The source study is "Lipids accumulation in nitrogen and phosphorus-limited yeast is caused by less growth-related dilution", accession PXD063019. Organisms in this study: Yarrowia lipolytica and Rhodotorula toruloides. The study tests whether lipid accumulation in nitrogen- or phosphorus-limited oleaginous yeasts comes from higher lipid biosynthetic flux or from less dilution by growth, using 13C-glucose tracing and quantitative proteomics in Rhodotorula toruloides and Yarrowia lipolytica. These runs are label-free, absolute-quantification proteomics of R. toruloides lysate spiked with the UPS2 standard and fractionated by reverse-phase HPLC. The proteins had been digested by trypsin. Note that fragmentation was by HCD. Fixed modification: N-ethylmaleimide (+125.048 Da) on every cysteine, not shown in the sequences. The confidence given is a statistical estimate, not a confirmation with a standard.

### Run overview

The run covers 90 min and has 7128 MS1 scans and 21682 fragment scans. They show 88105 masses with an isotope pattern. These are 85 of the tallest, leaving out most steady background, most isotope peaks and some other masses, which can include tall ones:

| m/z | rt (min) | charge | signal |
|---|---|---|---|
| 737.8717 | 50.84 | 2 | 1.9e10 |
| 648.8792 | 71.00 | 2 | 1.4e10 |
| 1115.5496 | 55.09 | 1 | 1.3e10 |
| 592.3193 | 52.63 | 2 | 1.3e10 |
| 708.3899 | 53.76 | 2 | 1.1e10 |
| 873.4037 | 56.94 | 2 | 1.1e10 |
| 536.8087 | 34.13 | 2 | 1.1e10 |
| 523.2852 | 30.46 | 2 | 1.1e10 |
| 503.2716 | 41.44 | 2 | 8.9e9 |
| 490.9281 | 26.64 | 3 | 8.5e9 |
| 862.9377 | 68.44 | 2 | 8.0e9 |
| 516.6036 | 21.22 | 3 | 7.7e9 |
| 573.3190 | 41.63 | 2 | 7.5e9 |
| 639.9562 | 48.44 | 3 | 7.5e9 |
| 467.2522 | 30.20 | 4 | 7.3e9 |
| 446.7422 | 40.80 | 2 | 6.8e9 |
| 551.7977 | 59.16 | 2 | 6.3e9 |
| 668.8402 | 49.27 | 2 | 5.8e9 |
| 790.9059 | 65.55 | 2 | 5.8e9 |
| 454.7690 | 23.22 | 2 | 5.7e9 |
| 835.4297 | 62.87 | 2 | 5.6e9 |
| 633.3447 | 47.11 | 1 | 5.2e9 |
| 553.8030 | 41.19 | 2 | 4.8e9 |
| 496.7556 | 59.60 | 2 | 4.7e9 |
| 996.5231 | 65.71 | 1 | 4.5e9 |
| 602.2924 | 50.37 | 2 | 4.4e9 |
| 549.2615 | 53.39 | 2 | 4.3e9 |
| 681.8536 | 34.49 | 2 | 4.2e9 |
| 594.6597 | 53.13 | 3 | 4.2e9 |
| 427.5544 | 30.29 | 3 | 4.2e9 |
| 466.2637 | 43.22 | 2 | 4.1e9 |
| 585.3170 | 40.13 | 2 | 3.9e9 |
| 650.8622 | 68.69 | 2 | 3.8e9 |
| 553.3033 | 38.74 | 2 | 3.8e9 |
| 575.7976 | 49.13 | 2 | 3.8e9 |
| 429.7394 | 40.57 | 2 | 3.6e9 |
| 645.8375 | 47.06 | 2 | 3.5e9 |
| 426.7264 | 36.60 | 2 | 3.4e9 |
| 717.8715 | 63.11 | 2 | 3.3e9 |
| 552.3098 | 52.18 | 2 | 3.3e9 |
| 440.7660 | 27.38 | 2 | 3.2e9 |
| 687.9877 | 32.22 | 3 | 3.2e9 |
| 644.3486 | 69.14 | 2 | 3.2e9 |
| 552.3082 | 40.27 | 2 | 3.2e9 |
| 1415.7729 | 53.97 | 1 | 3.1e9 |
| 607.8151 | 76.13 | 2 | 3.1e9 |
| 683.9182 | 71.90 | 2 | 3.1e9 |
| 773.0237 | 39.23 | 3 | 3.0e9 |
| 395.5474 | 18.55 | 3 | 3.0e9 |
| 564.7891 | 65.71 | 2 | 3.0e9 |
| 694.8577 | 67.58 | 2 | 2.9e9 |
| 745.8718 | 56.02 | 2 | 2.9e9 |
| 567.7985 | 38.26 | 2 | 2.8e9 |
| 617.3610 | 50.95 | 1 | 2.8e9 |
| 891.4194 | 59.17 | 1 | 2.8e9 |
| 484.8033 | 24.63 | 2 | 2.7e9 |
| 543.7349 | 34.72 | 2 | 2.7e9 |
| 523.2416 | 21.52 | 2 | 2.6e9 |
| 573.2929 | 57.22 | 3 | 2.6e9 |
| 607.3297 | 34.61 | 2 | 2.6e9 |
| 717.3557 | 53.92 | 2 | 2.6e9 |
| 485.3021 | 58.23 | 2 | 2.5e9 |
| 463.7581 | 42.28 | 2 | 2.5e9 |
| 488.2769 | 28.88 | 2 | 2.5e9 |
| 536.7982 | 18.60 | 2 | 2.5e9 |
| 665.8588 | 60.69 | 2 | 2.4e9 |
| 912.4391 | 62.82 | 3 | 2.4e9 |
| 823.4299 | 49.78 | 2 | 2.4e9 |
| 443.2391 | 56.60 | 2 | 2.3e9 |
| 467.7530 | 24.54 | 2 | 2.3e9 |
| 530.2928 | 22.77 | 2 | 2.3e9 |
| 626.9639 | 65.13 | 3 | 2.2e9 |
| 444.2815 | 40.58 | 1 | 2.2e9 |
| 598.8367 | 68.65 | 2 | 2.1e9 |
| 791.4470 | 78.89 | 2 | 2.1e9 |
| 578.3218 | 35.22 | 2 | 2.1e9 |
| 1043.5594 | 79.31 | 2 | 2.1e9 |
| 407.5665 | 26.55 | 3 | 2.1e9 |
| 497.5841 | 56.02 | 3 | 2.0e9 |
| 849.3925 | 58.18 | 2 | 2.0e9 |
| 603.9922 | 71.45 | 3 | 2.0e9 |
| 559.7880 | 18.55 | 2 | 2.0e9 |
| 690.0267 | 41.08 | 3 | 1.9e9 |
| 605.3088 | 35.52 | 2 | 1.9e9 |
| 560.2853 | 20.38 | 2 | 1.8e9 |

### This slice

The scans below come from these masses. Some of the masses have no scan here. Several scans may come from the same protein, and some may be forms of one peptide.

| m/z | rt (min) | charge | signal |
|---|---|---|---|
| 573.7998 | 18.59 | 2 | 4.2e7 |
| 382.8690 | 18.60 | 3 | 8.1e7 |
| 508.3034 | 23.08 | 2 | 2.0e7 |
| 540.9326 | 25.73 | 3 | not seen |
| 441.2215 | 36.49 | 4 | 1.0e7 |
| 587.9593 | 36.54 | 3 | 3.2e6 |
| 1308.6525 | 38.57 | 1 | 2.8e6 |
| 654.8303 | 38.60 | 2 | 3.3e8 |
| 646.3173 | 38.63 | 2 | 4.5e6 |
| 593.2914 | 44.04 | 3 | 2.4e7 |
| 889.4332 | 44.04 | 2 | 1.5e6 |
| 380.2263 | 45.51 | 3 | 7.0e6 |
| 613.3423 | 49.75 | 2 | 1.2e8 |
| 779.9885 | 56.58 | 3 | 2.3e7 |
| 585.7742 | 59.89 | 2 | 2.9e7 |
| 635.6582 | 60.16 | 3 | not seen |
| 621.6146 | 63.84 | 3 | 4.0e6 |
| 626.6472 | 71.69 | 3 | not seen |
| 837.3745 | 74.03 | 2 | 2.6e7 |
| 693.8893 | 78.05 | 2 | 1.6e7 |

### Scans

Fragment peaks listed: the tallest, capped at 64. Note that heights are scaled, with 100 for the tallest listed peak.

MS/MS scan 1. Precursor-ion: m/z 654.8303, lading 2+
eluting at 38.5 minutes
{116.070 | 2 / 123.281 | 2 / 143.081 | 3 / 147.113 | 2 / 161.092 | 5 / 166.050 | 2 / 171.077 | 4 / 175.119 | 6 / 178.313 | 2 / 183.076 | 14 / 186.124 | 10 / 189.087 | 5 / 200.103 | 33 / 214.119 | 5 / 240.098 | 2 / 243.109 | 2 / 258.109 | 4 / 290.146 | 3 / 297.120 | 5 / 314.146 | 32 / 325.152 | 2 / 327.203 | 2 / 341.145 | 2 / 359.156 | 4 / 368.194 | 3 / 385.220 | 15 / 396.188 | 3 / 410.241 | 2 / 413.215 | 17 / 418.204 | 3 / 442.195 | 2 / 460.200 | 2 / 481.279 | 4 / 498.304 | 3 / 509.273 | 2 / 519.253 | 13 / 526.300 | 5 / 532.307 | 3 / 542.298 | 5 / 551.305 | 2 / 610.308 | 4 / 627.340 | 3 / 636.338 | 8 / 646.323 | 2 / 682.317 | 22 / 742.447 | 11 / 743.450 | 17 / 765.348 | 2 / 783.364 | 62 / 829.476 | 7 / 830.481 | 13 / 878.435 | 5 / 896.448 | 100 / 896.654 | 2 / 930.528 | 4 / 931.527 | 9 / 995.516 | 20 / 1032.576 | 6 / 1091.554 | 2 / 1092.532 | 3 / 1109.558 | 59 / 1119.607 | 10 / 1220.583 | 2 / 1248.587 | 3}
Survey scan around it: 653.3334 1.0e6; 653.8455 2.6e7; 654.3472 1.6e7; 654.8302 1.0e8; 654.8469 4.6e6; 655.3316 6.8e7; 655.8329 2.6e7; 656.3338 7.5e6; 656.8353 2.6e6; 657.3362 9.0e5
Rank 1: AQNVLTYTQDR
Chance of being right: 99%
Close rivals: -
Source protein: RRM domain-containing protein (FGENESH: predicted gene_9.90, A0A0K3CIX2)
Fragment matches: 175.119: y1 | 183.076: b2-NH3 | 186.124: internal-NV-CO | 200.103: b2 | 214.119: internal-NV | 243.109: internal-QN | 290.146: y2 | 297.120: b3-NH3 | 314.146: b3 | 327.203: internal-NVL | 385.220: a4 | 396.188: b4-NH3 | 413.215: b4 | 418.204: y3 | 498.304: a5 | 509.273: b5-NH3 | 519.253: y4 | 526.300: b5 | 627.340: b6 | 646.323: p-NH3++ | 682.317: y5 | 765.348: y6-H2O | 783.364: y6 | 878.435: y7-H2O | 896.448: y7 | 995.516: y8 | 1091.554: y9-H2O | 1092.532: y9-NH3 | 1109.558: y9 | 1220.583: y10-NH3
Likely co-fragmented peptide: STSTTSPLGGTGIK (2+), giving 147.113: y1 | 189.087: b2 | 532.307: y6 | 742.447: y8 | 829.476: y9 | 930.528: y10

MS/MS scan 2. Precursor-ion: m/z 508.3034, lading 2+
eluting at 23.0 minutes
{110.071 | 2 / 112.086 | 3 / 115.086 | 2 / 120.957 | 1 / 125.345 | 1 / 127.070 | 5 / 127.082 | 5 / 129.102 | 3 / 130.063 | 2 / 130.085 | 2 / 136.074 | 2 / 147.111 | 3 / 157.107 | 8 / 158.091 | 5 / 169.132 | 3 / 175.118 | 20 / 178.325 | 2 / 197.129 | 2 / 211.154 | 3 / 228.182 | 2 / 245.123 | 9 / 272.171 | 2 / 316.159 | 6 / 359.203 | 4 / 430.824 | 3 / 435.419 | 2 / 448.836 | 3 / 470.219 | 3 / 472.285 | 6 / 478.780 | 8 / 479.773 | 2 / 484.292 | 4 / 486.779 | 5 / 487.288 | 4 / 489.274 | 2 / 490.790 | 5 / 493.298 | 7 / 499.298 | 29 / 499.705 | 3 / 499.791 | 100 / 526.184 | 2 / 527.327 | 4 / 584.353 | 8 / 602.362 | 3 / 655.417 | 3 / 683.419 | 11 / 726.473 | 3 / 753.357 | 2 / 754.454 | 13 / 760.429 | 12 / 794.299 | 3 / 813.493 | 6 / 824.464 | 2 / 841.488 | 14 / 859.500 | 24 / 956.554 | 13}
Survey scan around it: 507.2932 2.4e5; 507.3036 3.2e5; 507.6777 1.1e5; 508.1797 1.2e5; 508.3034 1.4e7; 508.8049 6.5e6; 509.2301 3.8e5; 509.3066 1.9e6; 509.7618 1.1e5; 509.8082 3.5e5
Rank 1: RVSAIGVASR
Chance of being right: 99%
Close rivals: -
Source protein: RNA helicase (RHTO0S_03e09934g, A0A061AMY7)
Fragment matches: 112.086: R-NH3 immonium | 157.107: y1-H2O | 158.091: y1-NH3 | 175.118: y1 | 228.182: a2 | 245.123: y2-NH3 | 316.159: y3-NH3 | 489.274: y5 | 499.298: p-H2O++ | 499.791: p-NH3++ | 527.327: b5 | 584.353: b6 | 602.362: y6 | 683.419: b7 | 754.454: b8 | 760.429: y8 | 813.493: a9 | 824.464: b9-NH3 | 841.488: b9 | 859.500: y9

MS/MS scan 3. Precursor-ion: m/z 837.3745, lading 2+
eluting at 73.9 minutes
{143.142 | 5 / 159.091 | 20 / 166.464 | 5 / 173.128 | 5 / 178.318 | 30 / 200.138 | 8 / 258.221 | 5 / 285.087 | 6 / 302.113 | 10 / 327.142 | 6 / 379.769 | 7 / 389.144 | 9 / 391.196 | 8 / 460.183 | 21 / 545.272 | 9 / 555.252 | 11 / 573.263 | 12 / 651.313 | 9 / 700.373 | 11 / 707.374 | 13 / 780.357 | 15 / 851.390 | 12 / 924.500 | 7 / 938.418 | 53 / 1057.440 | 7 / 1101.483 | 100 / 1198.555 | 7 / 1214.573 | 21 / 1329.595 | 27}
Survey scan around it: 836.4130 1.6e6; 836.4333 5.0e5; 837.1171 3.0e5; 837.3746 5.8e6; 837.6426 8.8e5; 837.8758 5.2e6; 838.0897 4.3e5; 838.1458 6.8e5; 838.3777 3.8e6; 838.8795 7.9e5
Rank 1: ASWDIYSAEEEFAR
Chance of being right: 99%
Close rivals: -
Source protein: Myotubularin phosphatase domain-containing protein (Rt10032_c09g3899, A0A511KHN1)
Fragment matches: 159.091: W immonium | 302.113: internal-WD | 327.142: b3-H2O | 389.144: internal-SWD | 460.183: b4 | 545.272: a5 | 555.252: b5-H2O | 573.263: b5 | 651.313: y5 | 780.357: y6 | 851.390: y7 | 938.418: y8 | 1101.483: y9 | 1214.573: y10 | 1329.595: y11

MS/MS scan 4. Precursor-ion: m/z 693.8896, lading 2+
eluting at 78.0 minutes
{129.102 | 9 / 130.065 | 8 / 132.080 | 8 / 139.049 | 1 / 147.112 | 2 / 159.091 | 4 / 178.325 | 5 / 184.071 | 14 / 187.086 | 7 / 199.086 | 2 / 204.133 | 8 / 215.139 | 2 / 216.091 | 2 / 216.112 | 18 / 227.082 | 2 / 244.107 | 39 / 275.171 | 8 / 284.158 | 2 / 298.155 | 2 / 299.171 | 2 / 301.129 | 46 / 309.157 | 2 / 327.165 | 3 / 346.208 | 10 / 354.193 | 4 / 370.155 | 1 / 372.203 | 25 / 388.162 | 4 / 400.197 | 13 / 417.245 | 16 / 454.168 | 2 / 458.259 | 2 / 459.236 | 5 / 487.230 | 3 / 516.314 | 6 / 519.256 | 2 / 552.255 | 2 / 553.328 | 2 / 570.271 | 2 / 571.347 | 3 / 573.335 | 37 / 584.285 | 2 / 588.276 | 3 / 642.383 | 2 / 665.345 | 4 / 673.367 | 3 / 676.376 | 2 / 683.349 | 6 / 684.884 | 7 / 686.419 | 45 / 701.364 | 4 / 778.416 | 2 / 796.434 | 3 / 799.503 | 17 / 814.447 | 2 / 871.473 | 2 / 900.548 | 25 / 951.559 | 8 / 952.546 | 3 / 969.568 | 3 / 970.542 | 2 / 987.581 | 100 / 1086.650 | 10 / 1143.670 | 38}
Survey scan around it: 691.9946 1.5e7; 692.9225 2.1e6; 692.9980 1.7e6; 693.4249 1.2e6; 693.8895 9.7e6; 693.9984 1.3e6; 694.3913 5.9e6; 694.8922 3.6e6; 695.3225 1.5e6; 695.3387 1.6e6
Rank 1: GWGVSTIIGVAAAGK
Chance of being right: 99%
Close rivals: -
Source protein: S-(hydroxymethyl)glutathione dehydrogenase (RHTO0S_08e01442g, A0A061B927)
Fragment matches: 129.102: y1-H2O | 147.112: y1 | 159.091: W immonium | 204.133: y2 | 215.139: internal-TI | 216.112: a2 | 244.107: b2 | 275.171: y3 | 299.171: internal-GVAA | 301.129: b3 | 346.208: y4 | 372.203: a4 | 400.197: b4 | 417.245: y5 | 459.236: a5 | 487.230: b5 | 516.314: y6 | 570.271: b6-H2O | 573.335: y7 | 588.276: b6 | 673.367: a7 | 683.349: b7-H2O | 684.884: p-H2O++ | 686.419: y8 | 701.364: b7 | 796.434: b8-H2O | 799.503: y9 | 814.447: b8 | 871.473: b9 | 900.548: y10 | 969.568: y11-H2O | 970.542: b10 | 987.581: y11 | 1086.650: y12 | 1143.670: y13

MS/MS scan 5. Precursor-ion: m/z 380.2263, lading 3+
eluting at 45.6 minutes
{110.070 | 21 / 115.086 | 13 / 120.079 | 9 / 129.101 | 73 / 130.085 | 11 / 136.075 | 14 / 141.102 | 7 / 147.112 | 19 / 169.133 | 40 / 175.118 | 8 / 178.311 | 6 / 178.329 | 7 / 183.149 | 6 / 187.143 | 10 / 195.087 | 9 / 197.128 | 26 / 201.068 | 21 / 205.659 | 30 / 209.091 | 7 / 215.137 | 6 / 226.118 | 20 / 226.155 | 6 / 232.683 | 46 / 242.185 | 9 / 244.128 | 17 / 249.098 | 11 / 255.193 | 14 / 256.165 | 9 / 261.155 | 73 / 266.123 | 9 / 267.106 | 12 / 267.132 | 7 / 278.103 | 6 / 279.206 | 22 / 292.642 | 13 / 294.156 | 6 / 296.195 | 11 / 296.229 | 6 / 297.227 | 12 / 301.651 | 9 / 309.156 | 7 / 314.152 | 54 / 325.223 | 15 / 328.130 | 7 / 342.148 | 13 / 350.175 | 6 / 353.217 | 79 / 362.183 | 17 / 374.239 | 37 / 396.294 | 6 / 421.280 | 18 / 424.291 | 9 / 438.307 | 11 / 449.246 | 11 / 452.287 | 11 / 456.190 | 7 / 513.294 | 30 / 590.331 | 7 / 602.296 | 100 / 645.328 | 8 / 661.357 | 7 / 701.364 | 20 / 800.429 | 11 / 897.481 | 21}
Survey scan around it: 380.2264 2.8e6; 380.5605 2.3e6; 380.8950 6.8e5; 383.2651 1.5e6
Rank 1: IKPVVCINK
Chance of being right: 99%
Close rivals: -
Source protein: Elongation factor 2 (AAT19DRAFT_14093, A0A2T0AAN7)
Fragment matches: 129.101: y1-H2O | 130.085: y1-NH3 | 147.112: y1 | 242.185: b2 | 244.128: y2-NH3 | 261.155: y2 | 296.195: internal-PVV | 301.651: y4++ | 325.223: internal-KPV | 374.239: y3 | 421.280: b4-NH3 | 424.291: internal-KPVV | 438.307: b4 | 449.246: y7++ | 456.190: internal-CIN | 513.294: y8++ | 602.296: y4 | 701.364: y5 | 800.429: y6 | 897.481: y7

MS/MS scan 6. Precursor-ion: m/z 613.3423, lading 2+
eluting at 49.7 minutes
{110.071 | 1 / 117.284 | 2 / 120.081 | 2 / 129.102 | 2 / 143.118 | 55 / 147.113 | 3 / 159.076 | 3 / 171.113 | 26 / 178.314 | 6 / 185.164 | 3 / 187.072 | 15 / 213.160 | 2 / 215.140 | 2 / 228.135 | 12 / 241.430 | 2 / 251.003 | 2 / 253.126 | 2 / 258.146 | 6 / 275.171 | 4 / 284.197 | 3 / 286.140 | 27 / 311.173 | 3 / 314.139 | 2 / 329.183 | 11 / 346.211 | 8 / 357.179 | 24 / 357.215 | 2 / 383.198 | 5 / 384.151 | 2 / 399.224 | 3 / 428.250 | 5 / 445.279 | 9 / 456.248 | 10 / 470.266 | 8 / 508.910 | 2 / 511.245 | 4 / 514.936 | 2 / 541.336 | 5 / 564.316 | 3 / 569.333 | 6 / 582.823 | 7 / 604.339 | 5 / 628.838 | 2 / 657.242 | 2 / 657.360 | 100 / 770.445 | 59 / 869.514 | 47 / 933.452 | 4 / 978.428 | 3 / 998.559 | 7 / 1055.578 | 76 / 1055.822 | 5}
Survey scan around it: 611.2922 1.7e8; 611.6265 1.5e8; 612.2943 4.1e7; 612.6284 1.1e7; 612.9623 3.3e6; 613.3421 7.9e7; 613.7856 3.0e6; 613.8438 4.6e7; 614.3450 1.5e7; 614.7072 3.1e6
Rank 1: AVGEVLPDVAQK
Chance of being right: 99%
Close rivals: -
Source protein: RRM domain-containing protein (FGENESH: predicted gene_9.90, A0A0K3CIX2)
Fragment matches: 129.102: y1-H2O | 143.118: a2 | 147.113: y1 | 159.076: internal-GE-CO | 171.113: b2 | 185.164: internal-VL-CO | 187.072: internal-GE | 213.160: internal-VL | 228.135: b3 | 258.146: y2-NH3 | 275.171: y2 | 286.140: internal-VGE | 329.183: y6++ | 346.211: y3 | 357.179: b4 | 399.224: internal-GEVL | 428.250: y4-NH3 | 445.279: y4 | 456.248: b5 | 541.336: a6 | 569.333: b6 | 604.339: p-H2O++ | 657.360: y6 | 770.445: y7 | 869.514: y8 | 998.559: y9 | 1055.578: y10

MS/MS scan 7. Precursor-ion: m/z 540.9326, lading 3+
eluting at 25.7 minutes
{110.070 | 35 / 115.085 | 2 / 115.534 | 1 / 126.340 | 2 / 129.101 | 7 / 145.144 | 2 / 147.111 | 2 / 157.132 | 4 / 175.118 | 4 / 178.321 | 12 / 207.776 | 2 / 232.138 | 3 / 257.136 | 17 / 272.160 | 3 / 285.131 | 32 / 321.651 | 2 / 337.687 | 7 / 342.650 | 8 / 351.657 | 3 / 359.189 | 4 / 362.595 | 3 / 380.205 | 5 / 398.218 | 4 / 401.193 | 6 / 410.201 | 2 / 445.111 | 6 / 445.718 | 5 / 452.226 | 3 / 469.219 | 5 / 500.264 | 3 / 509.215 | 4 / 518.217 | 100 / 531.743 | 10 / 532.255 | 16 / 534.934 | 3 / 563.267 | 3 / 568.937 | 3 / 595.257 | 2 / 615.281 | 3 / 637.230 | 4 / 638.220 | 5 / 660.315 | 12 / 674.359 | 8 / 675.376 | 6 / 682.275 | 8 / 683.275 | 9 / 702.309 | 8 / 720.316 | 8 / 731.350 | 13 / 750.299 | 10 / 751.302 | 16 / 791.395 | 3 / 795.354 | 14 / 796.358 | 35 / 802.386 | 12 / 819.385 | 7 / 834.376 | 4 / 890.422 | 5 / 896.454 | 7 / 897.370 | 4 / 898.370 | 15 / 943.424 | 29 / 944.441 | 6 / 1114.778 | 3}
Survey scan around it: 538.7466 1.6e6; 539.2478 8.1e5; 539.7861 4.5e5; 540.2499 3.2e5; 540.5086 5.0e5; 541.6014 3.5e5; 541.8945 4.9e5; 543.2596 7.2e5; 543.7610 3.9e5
Rank 1: RGSSASSSVAAQGGWGR
Chance of being right: 90%
Close rivals: -
Source protein: SEC7 domain-containing protein (AAT19DRAFT_16261, A0A2T0A663)
Fragment matches: 175.118: y1 | 232.138: y2 | 351.657: b8-H2O++ | 401.193: y3-NH3 | 410.201: b9++ | 445.718: b10++ | 532.255: y5 | 615.281: b7-H2O | 660.315: y6 | 702.309: b8-H2O | 720.316: b8 | 731.350: y7 | 791.395: a9 | 802.386: y8 | 819.385: b9 | 890.422: b10 | 944.441: b11-NH3

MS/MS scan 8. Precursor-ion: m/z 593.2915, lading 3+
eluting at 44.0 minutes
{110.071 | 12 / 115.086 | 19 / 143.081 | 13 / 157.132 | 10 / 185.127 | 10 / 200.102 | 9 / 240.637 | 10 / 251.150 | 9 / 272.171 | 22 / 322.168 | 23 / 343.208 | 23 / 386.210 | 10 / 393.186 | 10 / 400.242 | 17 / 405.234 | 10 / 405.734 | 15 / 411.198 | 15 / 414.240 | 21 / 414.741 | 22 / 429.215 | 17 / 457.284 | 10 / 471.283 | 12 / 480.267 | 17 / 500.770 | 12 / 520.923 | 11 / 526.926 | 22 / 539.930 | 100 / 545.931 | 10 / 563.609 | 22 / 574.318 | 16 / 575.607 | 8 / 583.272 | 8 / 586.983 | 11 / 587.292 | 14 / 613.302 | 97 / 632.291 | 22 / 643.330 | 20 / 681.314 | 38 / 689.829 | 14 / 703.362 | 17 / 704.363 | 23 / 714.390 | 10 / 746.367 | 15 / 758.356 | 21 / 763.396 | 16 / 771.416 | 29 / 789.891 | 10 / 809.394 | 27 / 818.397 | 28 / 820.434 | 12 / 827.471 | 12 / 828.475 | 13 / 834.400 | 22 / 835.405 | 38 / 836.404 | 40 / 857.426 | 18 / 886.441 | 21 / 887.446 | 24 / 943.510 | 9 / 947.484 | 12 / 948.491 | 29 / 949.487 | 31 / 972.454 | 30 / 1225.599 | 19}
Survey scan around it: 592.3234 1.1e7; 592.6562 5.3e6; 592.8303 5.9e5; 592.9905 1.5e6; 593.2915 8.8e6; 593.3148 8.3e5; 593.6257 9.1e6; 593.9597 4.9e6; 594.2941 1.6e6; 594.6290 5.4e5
Rank 1: AAGSIH(ox)PGVDVDYHAPR
Chance of being right: 90%
Close rivals: -
Source protein: Small subunit of acetolactate synthase-domain containing protein (FGENESH: predicted gene_11.97, A0A0K3CMP7)
Fragment matches: 110.071: H immonium | 115.086: a2 | 143.081: b2 | 200.102: b3 | 240.637: y4++ | 272.171: y2 | 322.168: y5++ | 343.208: y3 | 411.198: internal-GSIH(ox) | 429.215: y7++ | 480.267: y4 | 526.926: y14+++ | 545.931: y15+++ | 583.272: internal-PGVDVD | 587.292: p-H2O+++ | 613.302: y11++ | 643.330: y5 | 681.314: y12-NH3++ | 689.829: y12++ | 746.367: y13++ | 758.356: y6 | 789.891: y14++ | 809.394: y15-H2O++ | 818.397: y15++ | 857.426: y7 | 972.454: y8 | 1225.599: y11

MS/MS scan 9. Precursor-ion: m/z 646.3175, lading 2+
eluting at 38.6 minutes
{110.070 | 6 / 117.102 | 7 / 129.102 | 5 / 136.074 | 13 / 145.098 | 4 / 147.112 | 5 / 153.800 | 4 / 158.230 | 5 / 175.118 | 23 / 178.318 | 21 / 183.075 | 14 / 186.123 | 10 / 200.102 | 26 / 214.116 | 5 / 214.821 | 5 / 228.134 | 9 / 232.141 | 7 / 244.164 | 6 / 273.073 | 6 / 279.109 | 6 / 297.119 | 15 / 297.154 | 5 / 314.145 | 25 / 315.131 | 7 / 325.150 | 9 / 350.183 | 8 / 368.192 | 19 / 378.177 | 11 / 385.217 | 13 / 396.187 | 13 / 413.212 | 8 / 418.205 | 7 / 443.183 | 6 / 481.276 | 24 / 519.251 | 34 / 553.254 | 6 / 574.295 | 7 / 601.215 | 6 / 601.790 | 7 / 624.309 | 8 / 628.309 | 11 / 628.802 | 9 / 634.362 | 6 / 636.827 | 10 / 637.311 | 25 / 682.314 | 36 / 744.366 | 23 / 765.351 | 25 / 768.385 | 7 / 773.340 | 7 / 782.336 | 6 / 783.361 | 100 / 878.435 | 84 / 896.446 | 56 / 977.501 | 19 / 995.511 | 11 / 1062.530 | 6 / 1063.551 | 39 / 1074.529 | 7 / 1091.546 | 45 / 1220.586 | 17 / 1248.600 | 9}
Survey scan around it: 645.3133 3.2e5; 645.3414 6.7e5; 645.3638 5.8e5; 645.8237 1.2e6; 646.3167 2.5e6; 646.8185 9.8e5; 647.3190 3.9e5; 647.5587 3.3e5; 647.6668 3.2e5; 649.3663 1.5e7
Compared with scan 1, this peptide measures about 17.03 Da lighter. Shared peaks include scan 1's b2, y1, y3, y4, y5, y6, y7 and y8. Moved by the same mass: that scan's b3 to 297.119, b4 to 396.187.
Rank 1: AQN(-nh3)VLTYTQDR
Chance of being right: 70%
Close rivals: -
Source protein: RRM domain-containing protein (FGENESH: predicted gene_9.90, A0A0K3CIX2), if the peptide is right
Fragment matches: 136.074: Y immonium | 175.118: y1 | 183.075: b2-NH3 | 200.102: b2 | 279.109: b3-H2O | 297.119: b3 | 325.150: internal-QN(-nh3)V | 368.192: a4 | 378.177: b4-H2O | 396.187: b4 | 418.205: y3 | 519.251: y4 | 601.790: y10-H2O++ | 637.311: p-H2O++ | 682.314: y5 | 765.351: y6-H2O | 783.361: y6 | 878.435: y7-H2O | 896.446: y7 | 977.501: y8-H2O | 995.511: y8 | 1074.529: y9-H2O | 1220.586: y10

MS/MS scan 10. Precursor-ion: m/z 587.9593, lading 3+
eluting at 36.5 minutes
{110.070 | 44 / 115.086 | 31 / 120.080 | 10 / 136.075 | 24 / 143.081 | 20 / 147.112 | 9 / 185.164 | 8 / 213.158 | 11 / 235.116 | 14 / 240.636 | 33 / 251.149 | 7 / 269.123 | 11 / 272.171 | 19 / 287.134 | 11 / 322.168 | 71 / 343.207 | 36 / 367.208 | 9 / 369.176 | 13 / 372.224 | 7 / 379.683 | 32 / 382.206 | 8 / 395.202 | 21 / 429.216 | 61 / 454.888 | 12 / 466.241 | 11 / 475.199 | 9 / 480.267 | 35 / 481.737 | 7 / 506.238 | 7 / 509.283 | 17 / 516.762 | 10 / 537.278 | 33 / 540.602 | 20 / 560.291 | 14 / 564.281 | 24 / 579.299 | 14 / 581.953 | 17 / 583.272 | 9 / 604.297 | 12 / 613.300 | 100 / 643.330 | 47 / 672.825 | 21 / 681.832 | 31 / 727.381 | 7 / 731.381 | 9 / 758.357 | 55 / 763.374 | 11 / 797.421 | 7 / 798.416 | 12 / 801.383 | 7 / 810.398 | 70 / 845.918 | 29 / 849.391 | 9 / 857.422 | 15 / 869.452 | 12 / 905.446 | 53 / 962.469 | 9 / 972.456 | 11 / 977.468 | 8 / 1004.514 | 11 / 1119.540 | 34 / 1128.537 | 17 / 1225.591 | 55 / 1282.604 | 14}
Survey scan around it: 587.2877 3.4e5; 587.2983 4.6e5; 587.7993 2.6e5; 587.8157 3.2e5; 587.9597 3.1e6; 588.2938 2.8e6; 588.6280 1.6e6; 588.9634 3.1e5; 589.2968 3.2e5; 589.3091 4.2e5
Compared with scan 8, the neutral mass is about 16.00 Da lighter. Shared peaks include that scan's y5, y5++, y6, y7, y7++, y8, y11 and y11++. Shifted by that mass, divided by the ion's charge: that scan's y12++ to 681.832, y15++ to 810.398, y15+++ to 540.602.
Rank 1: AAGSIHPGVDVDYHAPR
Chance of being right: 99%
Close rivals: -
Source protein: Small subunit of acetolactate synthase-domain containing protein (FGENESH: predicted gene_11.97, A0A0K3CMP7)
Fragment matches: 110.070: H immonium | 115.086: a2 | 136.075: Y immonium | 143.081: b2 | 235.116: internal-HP | 240.636: y4++ | 251.149: internal-IH | 269.123: b4-H2O | 272.171: y2 | 287.134: b4 | 322.168: y5++ | 343.207: y3 | 369.176: internal-PGVD | 379.683: y6++ | 382.206: b5-H2O | 395.202: internal-GSIH | 429.216: y7++ | 480.267: y4 | 509.283: a6 | 537.278: b6 | 540.602: y15+++ | 564.281: y16+++ | 581.953: p-H2O+++ | 583.272: internal-PGVDVD | 604.297: y11-H2O++ | 613.300: y11++ | 643.330: y5 | 672.825: y12-H2O++ | 681.832: y12++ | 758.357: y6 | 810.398: y15++ | 845.918: y16++ | 857.422: y7 | 905.446: b10 | 972.456: y8 | 1004.514: b11 | 1119.540: b12 | 1128.537: y10 | 1225.591: y11 | 1282.604: b13

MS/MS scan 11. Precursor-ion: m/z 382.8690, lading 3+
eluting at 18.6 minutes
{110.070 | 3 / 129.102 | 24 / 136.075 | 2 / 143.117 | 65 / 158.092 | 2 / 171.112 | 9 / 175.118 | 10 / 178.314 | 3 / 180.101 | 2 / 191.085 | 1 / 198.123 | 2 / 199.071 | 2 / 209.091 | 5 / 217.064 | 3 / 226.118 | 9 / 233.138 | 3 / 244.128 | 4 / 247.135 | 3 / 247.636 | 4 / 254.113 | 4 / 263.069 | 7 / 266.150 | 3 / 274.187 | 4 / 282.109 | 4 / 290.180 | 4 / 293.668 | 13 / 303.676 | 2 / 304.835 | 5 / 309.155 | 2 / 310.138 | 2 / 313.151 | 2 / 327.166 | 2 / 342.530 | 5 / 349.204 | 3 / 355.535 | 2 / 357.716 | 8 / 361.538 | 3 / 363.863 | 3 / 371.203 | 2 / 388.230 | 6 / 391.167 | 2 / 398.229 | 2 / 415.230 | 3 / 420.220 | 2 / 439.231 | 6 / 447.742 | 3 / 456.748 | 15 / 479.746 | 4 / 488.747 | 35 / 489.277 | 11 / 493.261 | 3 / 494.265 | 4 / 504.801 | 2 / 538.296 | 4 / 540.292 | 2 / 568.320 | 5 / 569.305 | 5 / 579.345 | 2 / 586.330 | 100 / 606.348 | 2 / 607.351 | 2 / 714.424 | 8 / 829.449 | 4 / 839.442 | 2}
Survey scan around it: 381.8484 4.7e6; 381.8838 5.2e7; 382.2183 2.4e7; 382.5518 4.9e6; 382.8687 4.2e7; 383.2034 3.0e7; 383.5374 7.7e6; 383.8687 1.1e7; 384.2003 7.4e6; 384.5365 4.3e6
Rank 1: GLM(ox)DKPTNVR
Chance of being right: 99%
Close rivals: -
Source protein: Elongation factor 2 (AAT19DRAFT_14093, A0A2T0AAN7)
Fragment matches: 143.117: a2 | 158.092: y1-NH3 | 171.112: b2 | 175.118: y1 | 244.128: internal-DK | 263.069: internal-M(ox)D | 274.187: y2 | 293.668: y5++ | 313.151: internal-PTN | 349.204: y6-NH3++ | 357.716: y6++ | 361.538: p-CH4SO+++ | 363.863: y9+++ | 371.203: y3-NH3 | 388.230: y3 | 391.167: internal-M(ox)DK | 415.230: y7++ | 456.748: y8-CH4SO++ | 479.746: y8-H2O++ | 488.747: y8++ | 489.277: y4 | 568.320: y5-H2O | 569.305: y5-NH3 | 586.330: y5 | 714.424: y6 | 829.449: y7
Likely co-fragmented peptide: HRAQLVYTR (3+), giving 439.231: y3 | 493.261: b4 | 538.296: y4 | 606.348: b5

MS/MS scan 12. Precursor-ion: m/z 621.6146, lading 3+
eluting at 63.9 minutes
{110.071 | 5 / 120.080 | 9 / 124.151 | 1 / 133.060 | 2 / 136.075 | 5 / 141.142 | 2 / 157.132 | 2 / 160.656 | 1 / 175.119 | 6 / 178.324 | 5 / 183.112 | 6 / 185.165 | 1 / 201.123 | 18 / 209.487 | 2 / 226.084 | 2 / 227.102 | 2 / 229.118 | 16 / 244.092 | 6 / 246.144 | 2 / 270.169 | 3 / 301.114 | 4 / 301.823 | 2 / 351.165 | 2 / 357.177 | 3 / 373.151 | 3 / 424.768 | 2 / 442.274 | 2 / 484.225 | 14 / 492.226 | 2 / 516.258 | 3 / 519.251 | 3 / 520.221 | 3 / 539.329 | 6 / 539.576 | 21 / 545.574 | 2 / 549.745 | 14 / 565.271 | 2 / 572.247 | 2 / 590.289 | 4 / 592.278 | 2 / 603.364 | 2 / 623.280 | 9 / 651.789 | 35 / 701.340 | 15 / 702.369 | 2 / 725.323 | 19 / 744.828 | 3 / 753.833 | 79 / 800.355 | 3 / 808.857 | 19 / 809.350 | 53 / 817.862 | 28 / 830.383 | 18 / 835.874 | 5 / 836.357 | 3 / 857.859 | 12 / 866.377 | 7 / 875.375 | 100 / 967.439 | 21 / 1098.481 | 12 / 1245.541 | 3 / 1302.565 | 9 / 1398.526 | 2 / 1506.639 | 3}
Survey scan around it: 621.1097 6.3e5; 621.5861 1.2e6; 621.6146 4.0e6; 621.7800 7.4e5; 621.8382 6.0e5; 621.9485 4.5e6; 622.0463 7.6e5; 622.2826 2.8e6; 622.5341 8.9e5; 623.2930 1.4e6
Rank 1: IDQGFGFMHEGQCIR
Chance of being right: 99%
Close rivals: -
Source protein: S-(hydroxymethyl)glutathione dehydrogenase (RHTO0S_08e01442g, A0A061B927)
Fragment matches: 110.071: H immonium | 120.080: F immonium | 175.119: y1 | 201.123: a2 | 229.118: b2 | 244.092: internal-DQ | 301.114: internal-DQG | 357.177: b3 | 484.225: y7++ | 516.258: y3 | 545.574: y13+++ | 549.745: y8++ | 623.280: y9++ | 651.789: y10++ | 701.340: y5 | 725.323: y11++ | 744.828: y12-H2O++ | 753.833: y12++ | 808.857: y13-H2O++ | 809.350: y13-NH3++ | 817.862: y13++ | 830.383: y6 | 836.357: b14-NH3++ | 866.377: y14-H2O++ | 875.375: y14++ | 967.439: y7 | 1098.481: y8 | 1245.541: y9 | 1302.565: y10

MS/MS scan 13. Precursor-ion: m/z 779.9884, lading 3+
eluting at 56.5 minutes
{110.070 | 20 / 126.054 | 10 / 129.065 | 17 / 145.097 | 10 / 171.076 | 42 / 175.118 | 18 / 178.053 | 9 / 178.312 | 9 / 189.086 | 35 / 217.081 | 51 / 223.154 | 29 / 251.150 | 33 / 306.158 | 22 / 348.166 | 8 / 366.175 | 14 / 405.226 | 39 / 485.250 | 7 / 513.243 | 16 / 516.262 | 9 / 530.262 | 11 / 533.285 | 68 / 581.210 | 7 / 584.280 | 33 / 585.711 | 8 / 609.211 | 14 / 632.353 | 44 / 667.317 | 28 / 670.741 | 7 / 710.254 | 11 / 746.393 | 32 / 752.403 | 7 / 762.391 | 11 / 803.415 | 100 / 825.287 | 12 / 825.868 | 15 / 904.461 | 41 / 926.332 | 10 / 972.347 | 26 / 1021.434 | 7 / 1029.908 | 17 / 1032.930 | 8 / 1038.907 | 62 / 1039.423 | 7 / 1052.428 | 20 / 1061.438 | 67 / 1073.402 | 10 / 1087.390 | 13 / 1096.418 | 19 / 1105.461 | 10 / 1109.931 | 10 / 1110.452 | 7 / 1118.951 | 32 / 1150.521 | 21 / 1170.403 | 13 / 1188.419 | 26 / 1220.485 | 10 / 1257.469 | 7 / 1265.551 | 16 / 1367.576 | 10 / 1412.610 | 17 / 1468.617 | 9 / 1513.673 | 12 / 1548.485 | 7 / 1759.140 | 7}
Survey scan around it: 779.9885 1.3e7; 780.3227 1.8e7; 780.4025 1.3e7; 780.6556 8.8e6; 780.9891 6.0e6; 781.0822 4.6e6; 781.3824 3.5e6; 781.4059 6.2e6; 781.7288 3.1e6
Rank 1: TDGGCEH(ox)TFDCTGNVQVMR as its M+2 isotope
Chance of being right: 70%
Close rivals: -
Source protein: S-(hydroxymethyl)glutathione dehydrogenase (RHTO0S_08e01442g, A0A061B927), if the peptide is right
Fragment matches: 110.070: H immonium | 175.118: y1 | 189.086: a2 | 217.081: b2 | 306.158: y2 | 405.226: y3 | 516.262: y4-NH3 | 533.285: y4 | 632.353: y5 | 746.393: y6 | 803.415: y7 | 904.461: y8

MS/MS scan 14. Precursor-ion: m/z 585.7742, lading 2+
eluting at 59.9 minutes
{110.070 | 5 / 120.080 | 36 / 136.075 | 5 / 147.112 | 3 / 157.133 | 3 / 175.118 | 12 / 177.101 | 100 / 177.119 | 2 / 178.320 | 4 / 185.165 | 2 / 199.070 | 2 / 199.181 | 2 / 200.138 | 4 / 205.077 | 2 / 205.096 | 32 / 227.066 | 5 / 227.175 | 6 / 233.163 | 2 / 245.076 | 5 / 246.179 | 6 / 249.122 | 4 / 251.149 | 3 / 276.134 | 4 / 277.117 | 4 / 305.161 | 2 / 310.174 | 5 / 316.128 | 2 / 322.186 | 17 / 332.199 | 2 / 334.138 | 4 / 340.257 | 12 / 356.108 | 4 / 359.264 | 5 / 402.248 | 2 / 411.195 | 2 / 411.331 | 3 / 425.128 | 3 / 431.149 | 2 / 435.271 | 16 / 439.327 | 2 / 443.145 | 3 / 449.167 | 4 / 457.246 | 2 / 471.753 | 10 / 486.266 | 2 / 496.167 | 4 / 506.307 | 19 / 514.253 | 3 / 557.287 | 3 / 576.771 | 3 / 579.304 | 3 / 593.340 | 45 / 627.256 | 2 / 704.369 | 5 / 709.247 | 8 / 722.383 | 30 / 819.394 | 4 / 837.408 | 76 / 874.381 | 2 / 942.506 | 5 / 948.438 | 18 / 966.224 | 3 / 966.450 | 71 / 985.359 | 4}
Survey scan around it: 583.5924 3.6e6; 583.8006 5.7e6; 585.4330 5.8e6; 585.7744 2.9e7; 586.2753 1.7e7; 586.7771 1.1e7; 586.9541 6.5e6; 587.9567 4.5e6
Rank 1: GFEDESALFR
Chance of being right: 99%
Close rivals: -
Source protein: Deoxyhypusine hydroxylase (FGENESH: predicted gene_1.104, A0A0K3C5X8)
Fragment matches: 120.080: F immonium | 175.118: y1 | 177.101: a2 | 205.096: b2 | 227.066: internal-ED-H2O | 245.076: internal-ED | 249.122: internal-FE-CO | 277.117: internal-FE | 305.161: y2-NH3 | 316.128: b3-H2O | 322.186: y2 | 332.199: internal-ALF | 334.138: b3 | 435.271: y3 | 449.167: b4 | 506.307: y4 | 576.771: p-H2O++ | 593.340: y5 | 704.369: y6-H2O | 722.383: y6 | 819.394: y7-H2O | 837.408: y7 | 948.438: y8-H2O | 966.450: y8

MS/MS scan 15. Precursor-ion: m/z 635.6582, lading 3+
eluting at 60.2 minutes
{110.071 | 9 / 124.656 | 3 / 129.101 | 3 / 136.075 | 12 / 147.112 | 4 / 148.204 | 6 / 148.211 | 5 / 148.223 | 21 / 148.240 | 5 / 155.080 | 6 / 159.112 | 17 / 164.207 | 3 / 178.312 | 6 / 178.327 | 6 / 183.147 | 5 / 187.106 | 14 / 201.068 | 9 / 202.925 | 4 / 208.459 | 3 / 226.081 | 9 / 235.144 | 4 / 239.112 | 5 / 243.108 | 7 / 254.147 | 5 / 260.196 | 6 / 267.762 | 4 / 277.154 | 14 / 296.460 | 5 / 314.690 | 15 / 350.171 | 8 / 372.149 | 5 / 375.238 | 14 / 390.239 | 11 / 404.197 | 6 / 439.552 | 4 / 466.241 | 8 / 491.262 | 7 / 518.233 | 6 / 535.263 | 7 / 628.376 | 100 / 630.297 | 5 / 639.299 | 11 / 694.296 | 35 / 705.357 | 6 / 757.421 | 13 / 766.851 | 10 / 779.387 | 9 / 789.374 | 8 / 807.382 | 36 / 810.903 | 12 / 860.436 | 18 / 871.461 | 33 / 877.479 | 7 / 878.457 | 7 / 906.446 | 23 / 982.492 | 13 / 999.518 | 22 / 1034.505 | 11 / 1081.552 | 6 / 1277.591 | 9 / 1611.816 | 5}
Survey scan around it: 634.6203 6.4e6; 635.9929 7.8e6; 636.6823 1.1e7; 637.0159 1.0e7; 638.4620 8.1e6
Rank 1: HTLNCLVQNEPGVLSR
Chance of being right: 99%
Close rivals: -
Source protein: Small subunit of acetolactate synthase-domain containing protein (FGENESH: predicted gene_11.97, A0A0K3CMP7)
Fragment matches: 110.071: H immonium | 155.080: internal-PG | 239.112: b2 | 243.108: internal-QN | 254.147: internal-PGV | 314.690: y6++ | 372.149: internal-QNE | 375.238: y3 | 404.197: b6++ | 466.241: b4 | 491.262: y9-H2O++ | 628.376: y6 | 630.297: b10-H2O++ | 639.299: b10++ | 694.296: b5 | 757.421: y7 | 779.387: a6 | 789.374: b6-H2O | 807.382: b6 | 871.461: y8 | 878.457: a7 | 906.446: b7 | 982.492: y9-NH3 | 999.518: y9 | 1034.505: b8 | 1081.552: y10-NH3 | 1277.591: b10

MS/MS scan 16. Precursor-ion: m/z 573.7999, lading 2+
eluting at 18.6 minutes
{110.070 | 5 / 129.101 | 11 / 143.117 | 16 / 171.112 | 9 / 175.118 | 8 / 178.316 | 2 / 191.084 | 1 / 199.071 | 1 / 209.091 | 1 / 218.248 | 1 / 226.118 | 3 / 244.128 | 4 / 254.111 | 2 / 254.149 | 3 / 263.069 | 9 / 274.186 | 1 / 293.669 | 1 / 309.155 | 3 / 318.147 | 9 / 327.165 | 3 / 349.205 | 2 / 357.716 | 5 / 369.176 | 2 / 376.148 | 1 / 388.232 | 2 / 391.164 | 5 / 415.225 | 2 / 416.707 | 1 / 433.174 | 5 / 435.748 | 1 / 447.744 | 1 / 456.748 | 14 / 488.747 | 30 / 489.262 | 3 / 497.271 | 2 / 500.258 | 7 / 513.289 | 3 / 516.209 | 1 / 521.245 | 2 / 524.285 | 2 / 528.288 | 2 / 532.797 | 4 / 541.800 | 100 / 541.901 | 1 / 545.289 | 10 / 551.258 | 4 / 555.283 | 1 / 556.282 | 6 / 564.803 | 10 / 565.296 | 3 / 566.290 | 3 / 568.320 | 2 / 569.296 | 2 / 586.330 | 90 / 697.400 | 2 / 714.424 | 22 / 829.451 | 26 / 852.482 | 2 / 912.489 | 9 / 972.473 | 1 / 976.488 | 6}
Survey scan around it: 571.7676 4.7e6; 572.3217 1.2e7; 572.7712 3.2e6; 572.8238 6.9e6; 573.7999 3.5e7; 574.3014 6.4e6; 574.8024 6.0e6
The same neutral mass as scan 11, at another charge and at about the same time. Shared peaks include scan 11's y3, y5, y5++, y6, y6++, y7, y7++ and y8++.
Rank 1: GLM(ox)DKPTNVR
Chance of being right: 99%
Close rivals: -
Source protein: Elongation factor 2 (AAT19DRAFT_14093, A0A2T0AAN7)
Fragment matches: 143.117: a2 | 171.112: b2 | 175.118: y1 | 244.128: internal-DK | 254.149: b3-CH4SO | 263.069: internal-M(ox)D | 274.186: y2 | 293.669: y5++ | 318.147: b3 | 349.205: y6-NH3++ | 357.716: y6++ | 369.176: b4-CH4SO | 388.232: y3 | 391.164: internal-M(ox)DK | 415.225: y7++ | 433.174: b4 | 456.748: y8-CH4SO++ | 488.747: y8++ | 497.271: b5-CH4SO | 513.289: y9-CH4SO++ | 541.800: p-CH4SO++ | 545.289: y9++ | 564.803: p-H2O++ | 568.320: y5-H2O | 569.296: y5-NH3 | 586.330: y5 | 697.400: y6-NH3 | 714.424: y6 | 829.451: y7 | 912.489: y8-CH4SO | 972.473: b9 | 976.488: y8

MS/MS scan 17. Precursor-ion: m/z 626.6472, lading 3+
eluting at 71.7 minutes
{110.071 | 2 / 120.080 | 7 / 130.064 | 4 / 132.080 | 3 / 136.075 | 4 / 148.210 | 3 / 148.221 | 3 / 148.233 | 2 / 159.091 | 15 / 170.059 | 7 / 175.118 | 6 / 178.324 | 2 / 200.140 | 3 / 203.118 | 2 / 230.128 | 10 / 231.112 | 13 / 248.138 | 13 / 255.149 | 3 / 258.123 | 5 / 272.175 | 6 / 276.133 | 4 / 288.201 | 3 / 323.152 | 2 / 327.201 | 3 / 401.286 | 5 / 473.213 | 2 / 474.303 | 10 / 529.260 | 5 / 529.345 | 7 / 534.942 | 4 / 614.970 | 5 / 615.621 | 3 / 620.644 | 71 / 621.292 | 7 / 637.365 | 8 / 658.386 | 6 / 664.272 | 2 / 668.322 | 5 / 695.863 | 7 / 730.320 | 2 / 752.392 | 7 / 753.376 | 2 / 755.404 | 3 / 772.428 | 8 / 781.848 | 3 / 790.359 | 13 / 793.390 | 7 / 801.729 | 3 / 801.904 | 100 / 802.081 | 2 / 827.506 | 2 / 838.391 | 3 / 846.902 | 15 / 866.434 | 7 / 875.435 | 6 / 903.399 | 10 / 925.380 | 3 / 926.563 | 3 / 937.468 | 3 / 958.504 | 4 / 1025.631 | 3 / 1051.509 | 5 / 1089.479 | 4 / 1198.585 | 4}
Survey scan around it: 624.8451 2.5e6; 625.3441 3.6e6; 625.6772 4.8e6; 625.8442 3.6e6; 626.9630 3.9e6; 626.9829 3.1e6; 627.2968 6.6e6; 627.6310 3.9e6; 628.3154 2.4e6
Rank 1: QFPDRFEWNEQLLR
Chance of being right: 99%
Close rivals: -
Source protein: Myotubularin phosphatase domain-containing protein (Rt10032_c09g3899, A0A511KHN1)
Fragment matches: 120.080: F immonium | 159.091: W immonium | 175.118: y1 | 248.138: a2 | 258.123: b2-H2O | 276.133: b2 | 288.201: y2 | 401.286: y3 | 529.345: y4 | 620.644: p-H2O+++ | 658.386: y5 | 695.863: y10++ | 730.320: b11-H2O++ | 753.376: y11++ | 755.404: y6-NH3 | 772.428: y6 | 793.390: y12-NH3++ | 801.904: y12++ | 866.434: y13-H2O++ | 875.435: y13++ | 903.399: b7-NH3 | 958.504: y7 | 1089.479: b8-NH3
Likely co-fragmented peptide: WLDEHFNANDYSIVR (3+), giving 474.303: y4 | 637.365: y5 | 752.392: y6 | 937.468: y8 | 1051.509: y9 | 1198.585: y10

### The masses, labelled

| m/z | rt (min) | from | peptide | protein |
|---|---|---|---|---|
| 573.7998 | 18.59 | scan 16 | GLM(ox)DKPTNVR | Elongation factor 2 (A0A2T0AAN7) |
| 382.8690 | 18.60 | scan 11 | GLM(ox)DKPTNVR | Elongation factor 2 (A0A2T0AAN7) |
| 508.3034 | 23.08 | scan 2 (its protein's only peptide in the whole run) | RVSAIGVASR | RNA helicase (A0A061AMY7) (rests on one peptide) |
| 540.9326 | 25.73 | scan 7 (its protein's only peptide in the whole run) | RGSSASSSVAAQGGWGR | SEC7 domain-containing protein (A0A2T0A663) (rests on one peptide) |
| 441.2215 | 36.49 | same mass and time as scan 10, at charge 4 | AAGSIHPGVDVDYHAPR | Small subunit of acetolactate synthase-domain containing protein (A0A0K3CMP7) |
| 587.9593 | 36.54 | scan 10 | AAGSIHPGVDVDYHAPR | Small subunit of acetolactate synthase-domain containing protein (A0A0K3CMP7) |
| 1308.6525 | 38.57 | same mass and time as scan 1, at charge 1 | AQNVLTYTQDR | RRM domain-containing protein (A0A0K3CIX2) |
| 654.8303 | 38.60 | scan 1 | AQNVLTYTQDR | RRM domain-containing protein (A0A0K3CIX2) |
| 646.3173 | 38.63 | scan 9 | AQN(-nh3)VLTYTQDR (uncertain) | RRM domain-containing protein (A0A0K3CIX2), if the peptide is right |
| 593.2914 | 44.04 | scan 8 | AAGSIH(ox)PGVDVDYHAPR | Small subunit of acetolactate synthase-domain containing protein (A0A0K3CMP7) |
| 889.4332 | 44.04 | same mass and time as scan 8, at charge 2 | AAGSIH(ox)PGVDVDYHAPR | Small subunit of acetolactate synthase-domain containing protein (A0A0K3CMP7) |
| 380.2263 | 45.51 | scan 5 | IKPVVCINK | Elongation factor 2 (A0A2T0AAN7) |
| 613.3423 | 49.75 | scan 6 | AVGEVLPDVAQK | RRM domain-containing protein (A0A0K3CIX2) |
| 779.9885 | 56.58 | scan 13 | TDGGCEH(ox)TFDCTGNVQVMR as its M+2 isotope (uncertain) | S-(hydroxymethyl)glutathione dehydrogenase (A0A061B927), if the peptide is right |
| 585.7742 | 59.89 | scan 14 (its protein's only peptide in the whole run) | GFEDESALFR | Deoxyhypusine hydroxylase (A0A0K3C5X8) (rests on one peptide) |
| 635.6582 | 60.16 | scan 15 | HTLNCLVQNEPGVLSR | Small subunit of acetolactate synthase-domain containing protein (A0A0K3CMP7) |
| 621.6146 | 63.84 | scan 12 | IDQGFGFMHEGQCIR | S-(hydroxymethyl)glutathione dehydrogenase (A0A061B927) |
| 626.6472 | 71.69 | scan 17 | QFPDRFEWNEQLLR | Myotubularin phosphatase domain-containing protein (A0A511KHN1) |
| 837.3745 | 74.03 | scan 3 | ASWDIYSAEEEFAR | Myotubularin phosphatase domain-containing protein (A0A511KHN1) |
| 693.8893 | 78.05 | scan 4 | GWGVSTIIGVAAAGK | S-(hydroxymethyl)glutathione dehydrogenase (A0A061B927) |

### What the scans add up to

- Scans 1 and 6: 2 peptides of RRM domain-containing protein (FGENESH: predicted gene_9.90, A0A0K3CIX2). These scans cover residues 393-404 and 765-775 of its 804 residues. Scan 9 may belong here too.
- Scans 3 and 17: 2 peptides of Myotubularin phosphatase domain-containing protein (Rt10032_c09g3899, A0A511KHN1). These scans cover residues 899-912 and 1254-1267 of its 1929 residues.
- Scans 4 and 12: 2 peptides of S-(hydroxymethyl)glutathione dehydrogenase (RHTO0S_08e01442g, A0A061B927). These scans cover residues 290-304 and 360-374 of its 381 residues. Scan 13 may belong here too.
- Scans 5, 11 and 16: 2 peptides of Elongation factor 2 (AAT19DRAFT_14093, A0A2T0AAN7). These scans cover residues 55-64 and 195-203 of its 886 residues.
- Scans 8, 10 and 15: 2 peptides of Small subunit of acetolactate synthase-domain containing protein (FGENESH: predicted gene_11.97, A0A0K3CMP7). These scans cover residues 108-123 and 238-254 of its 357 residues.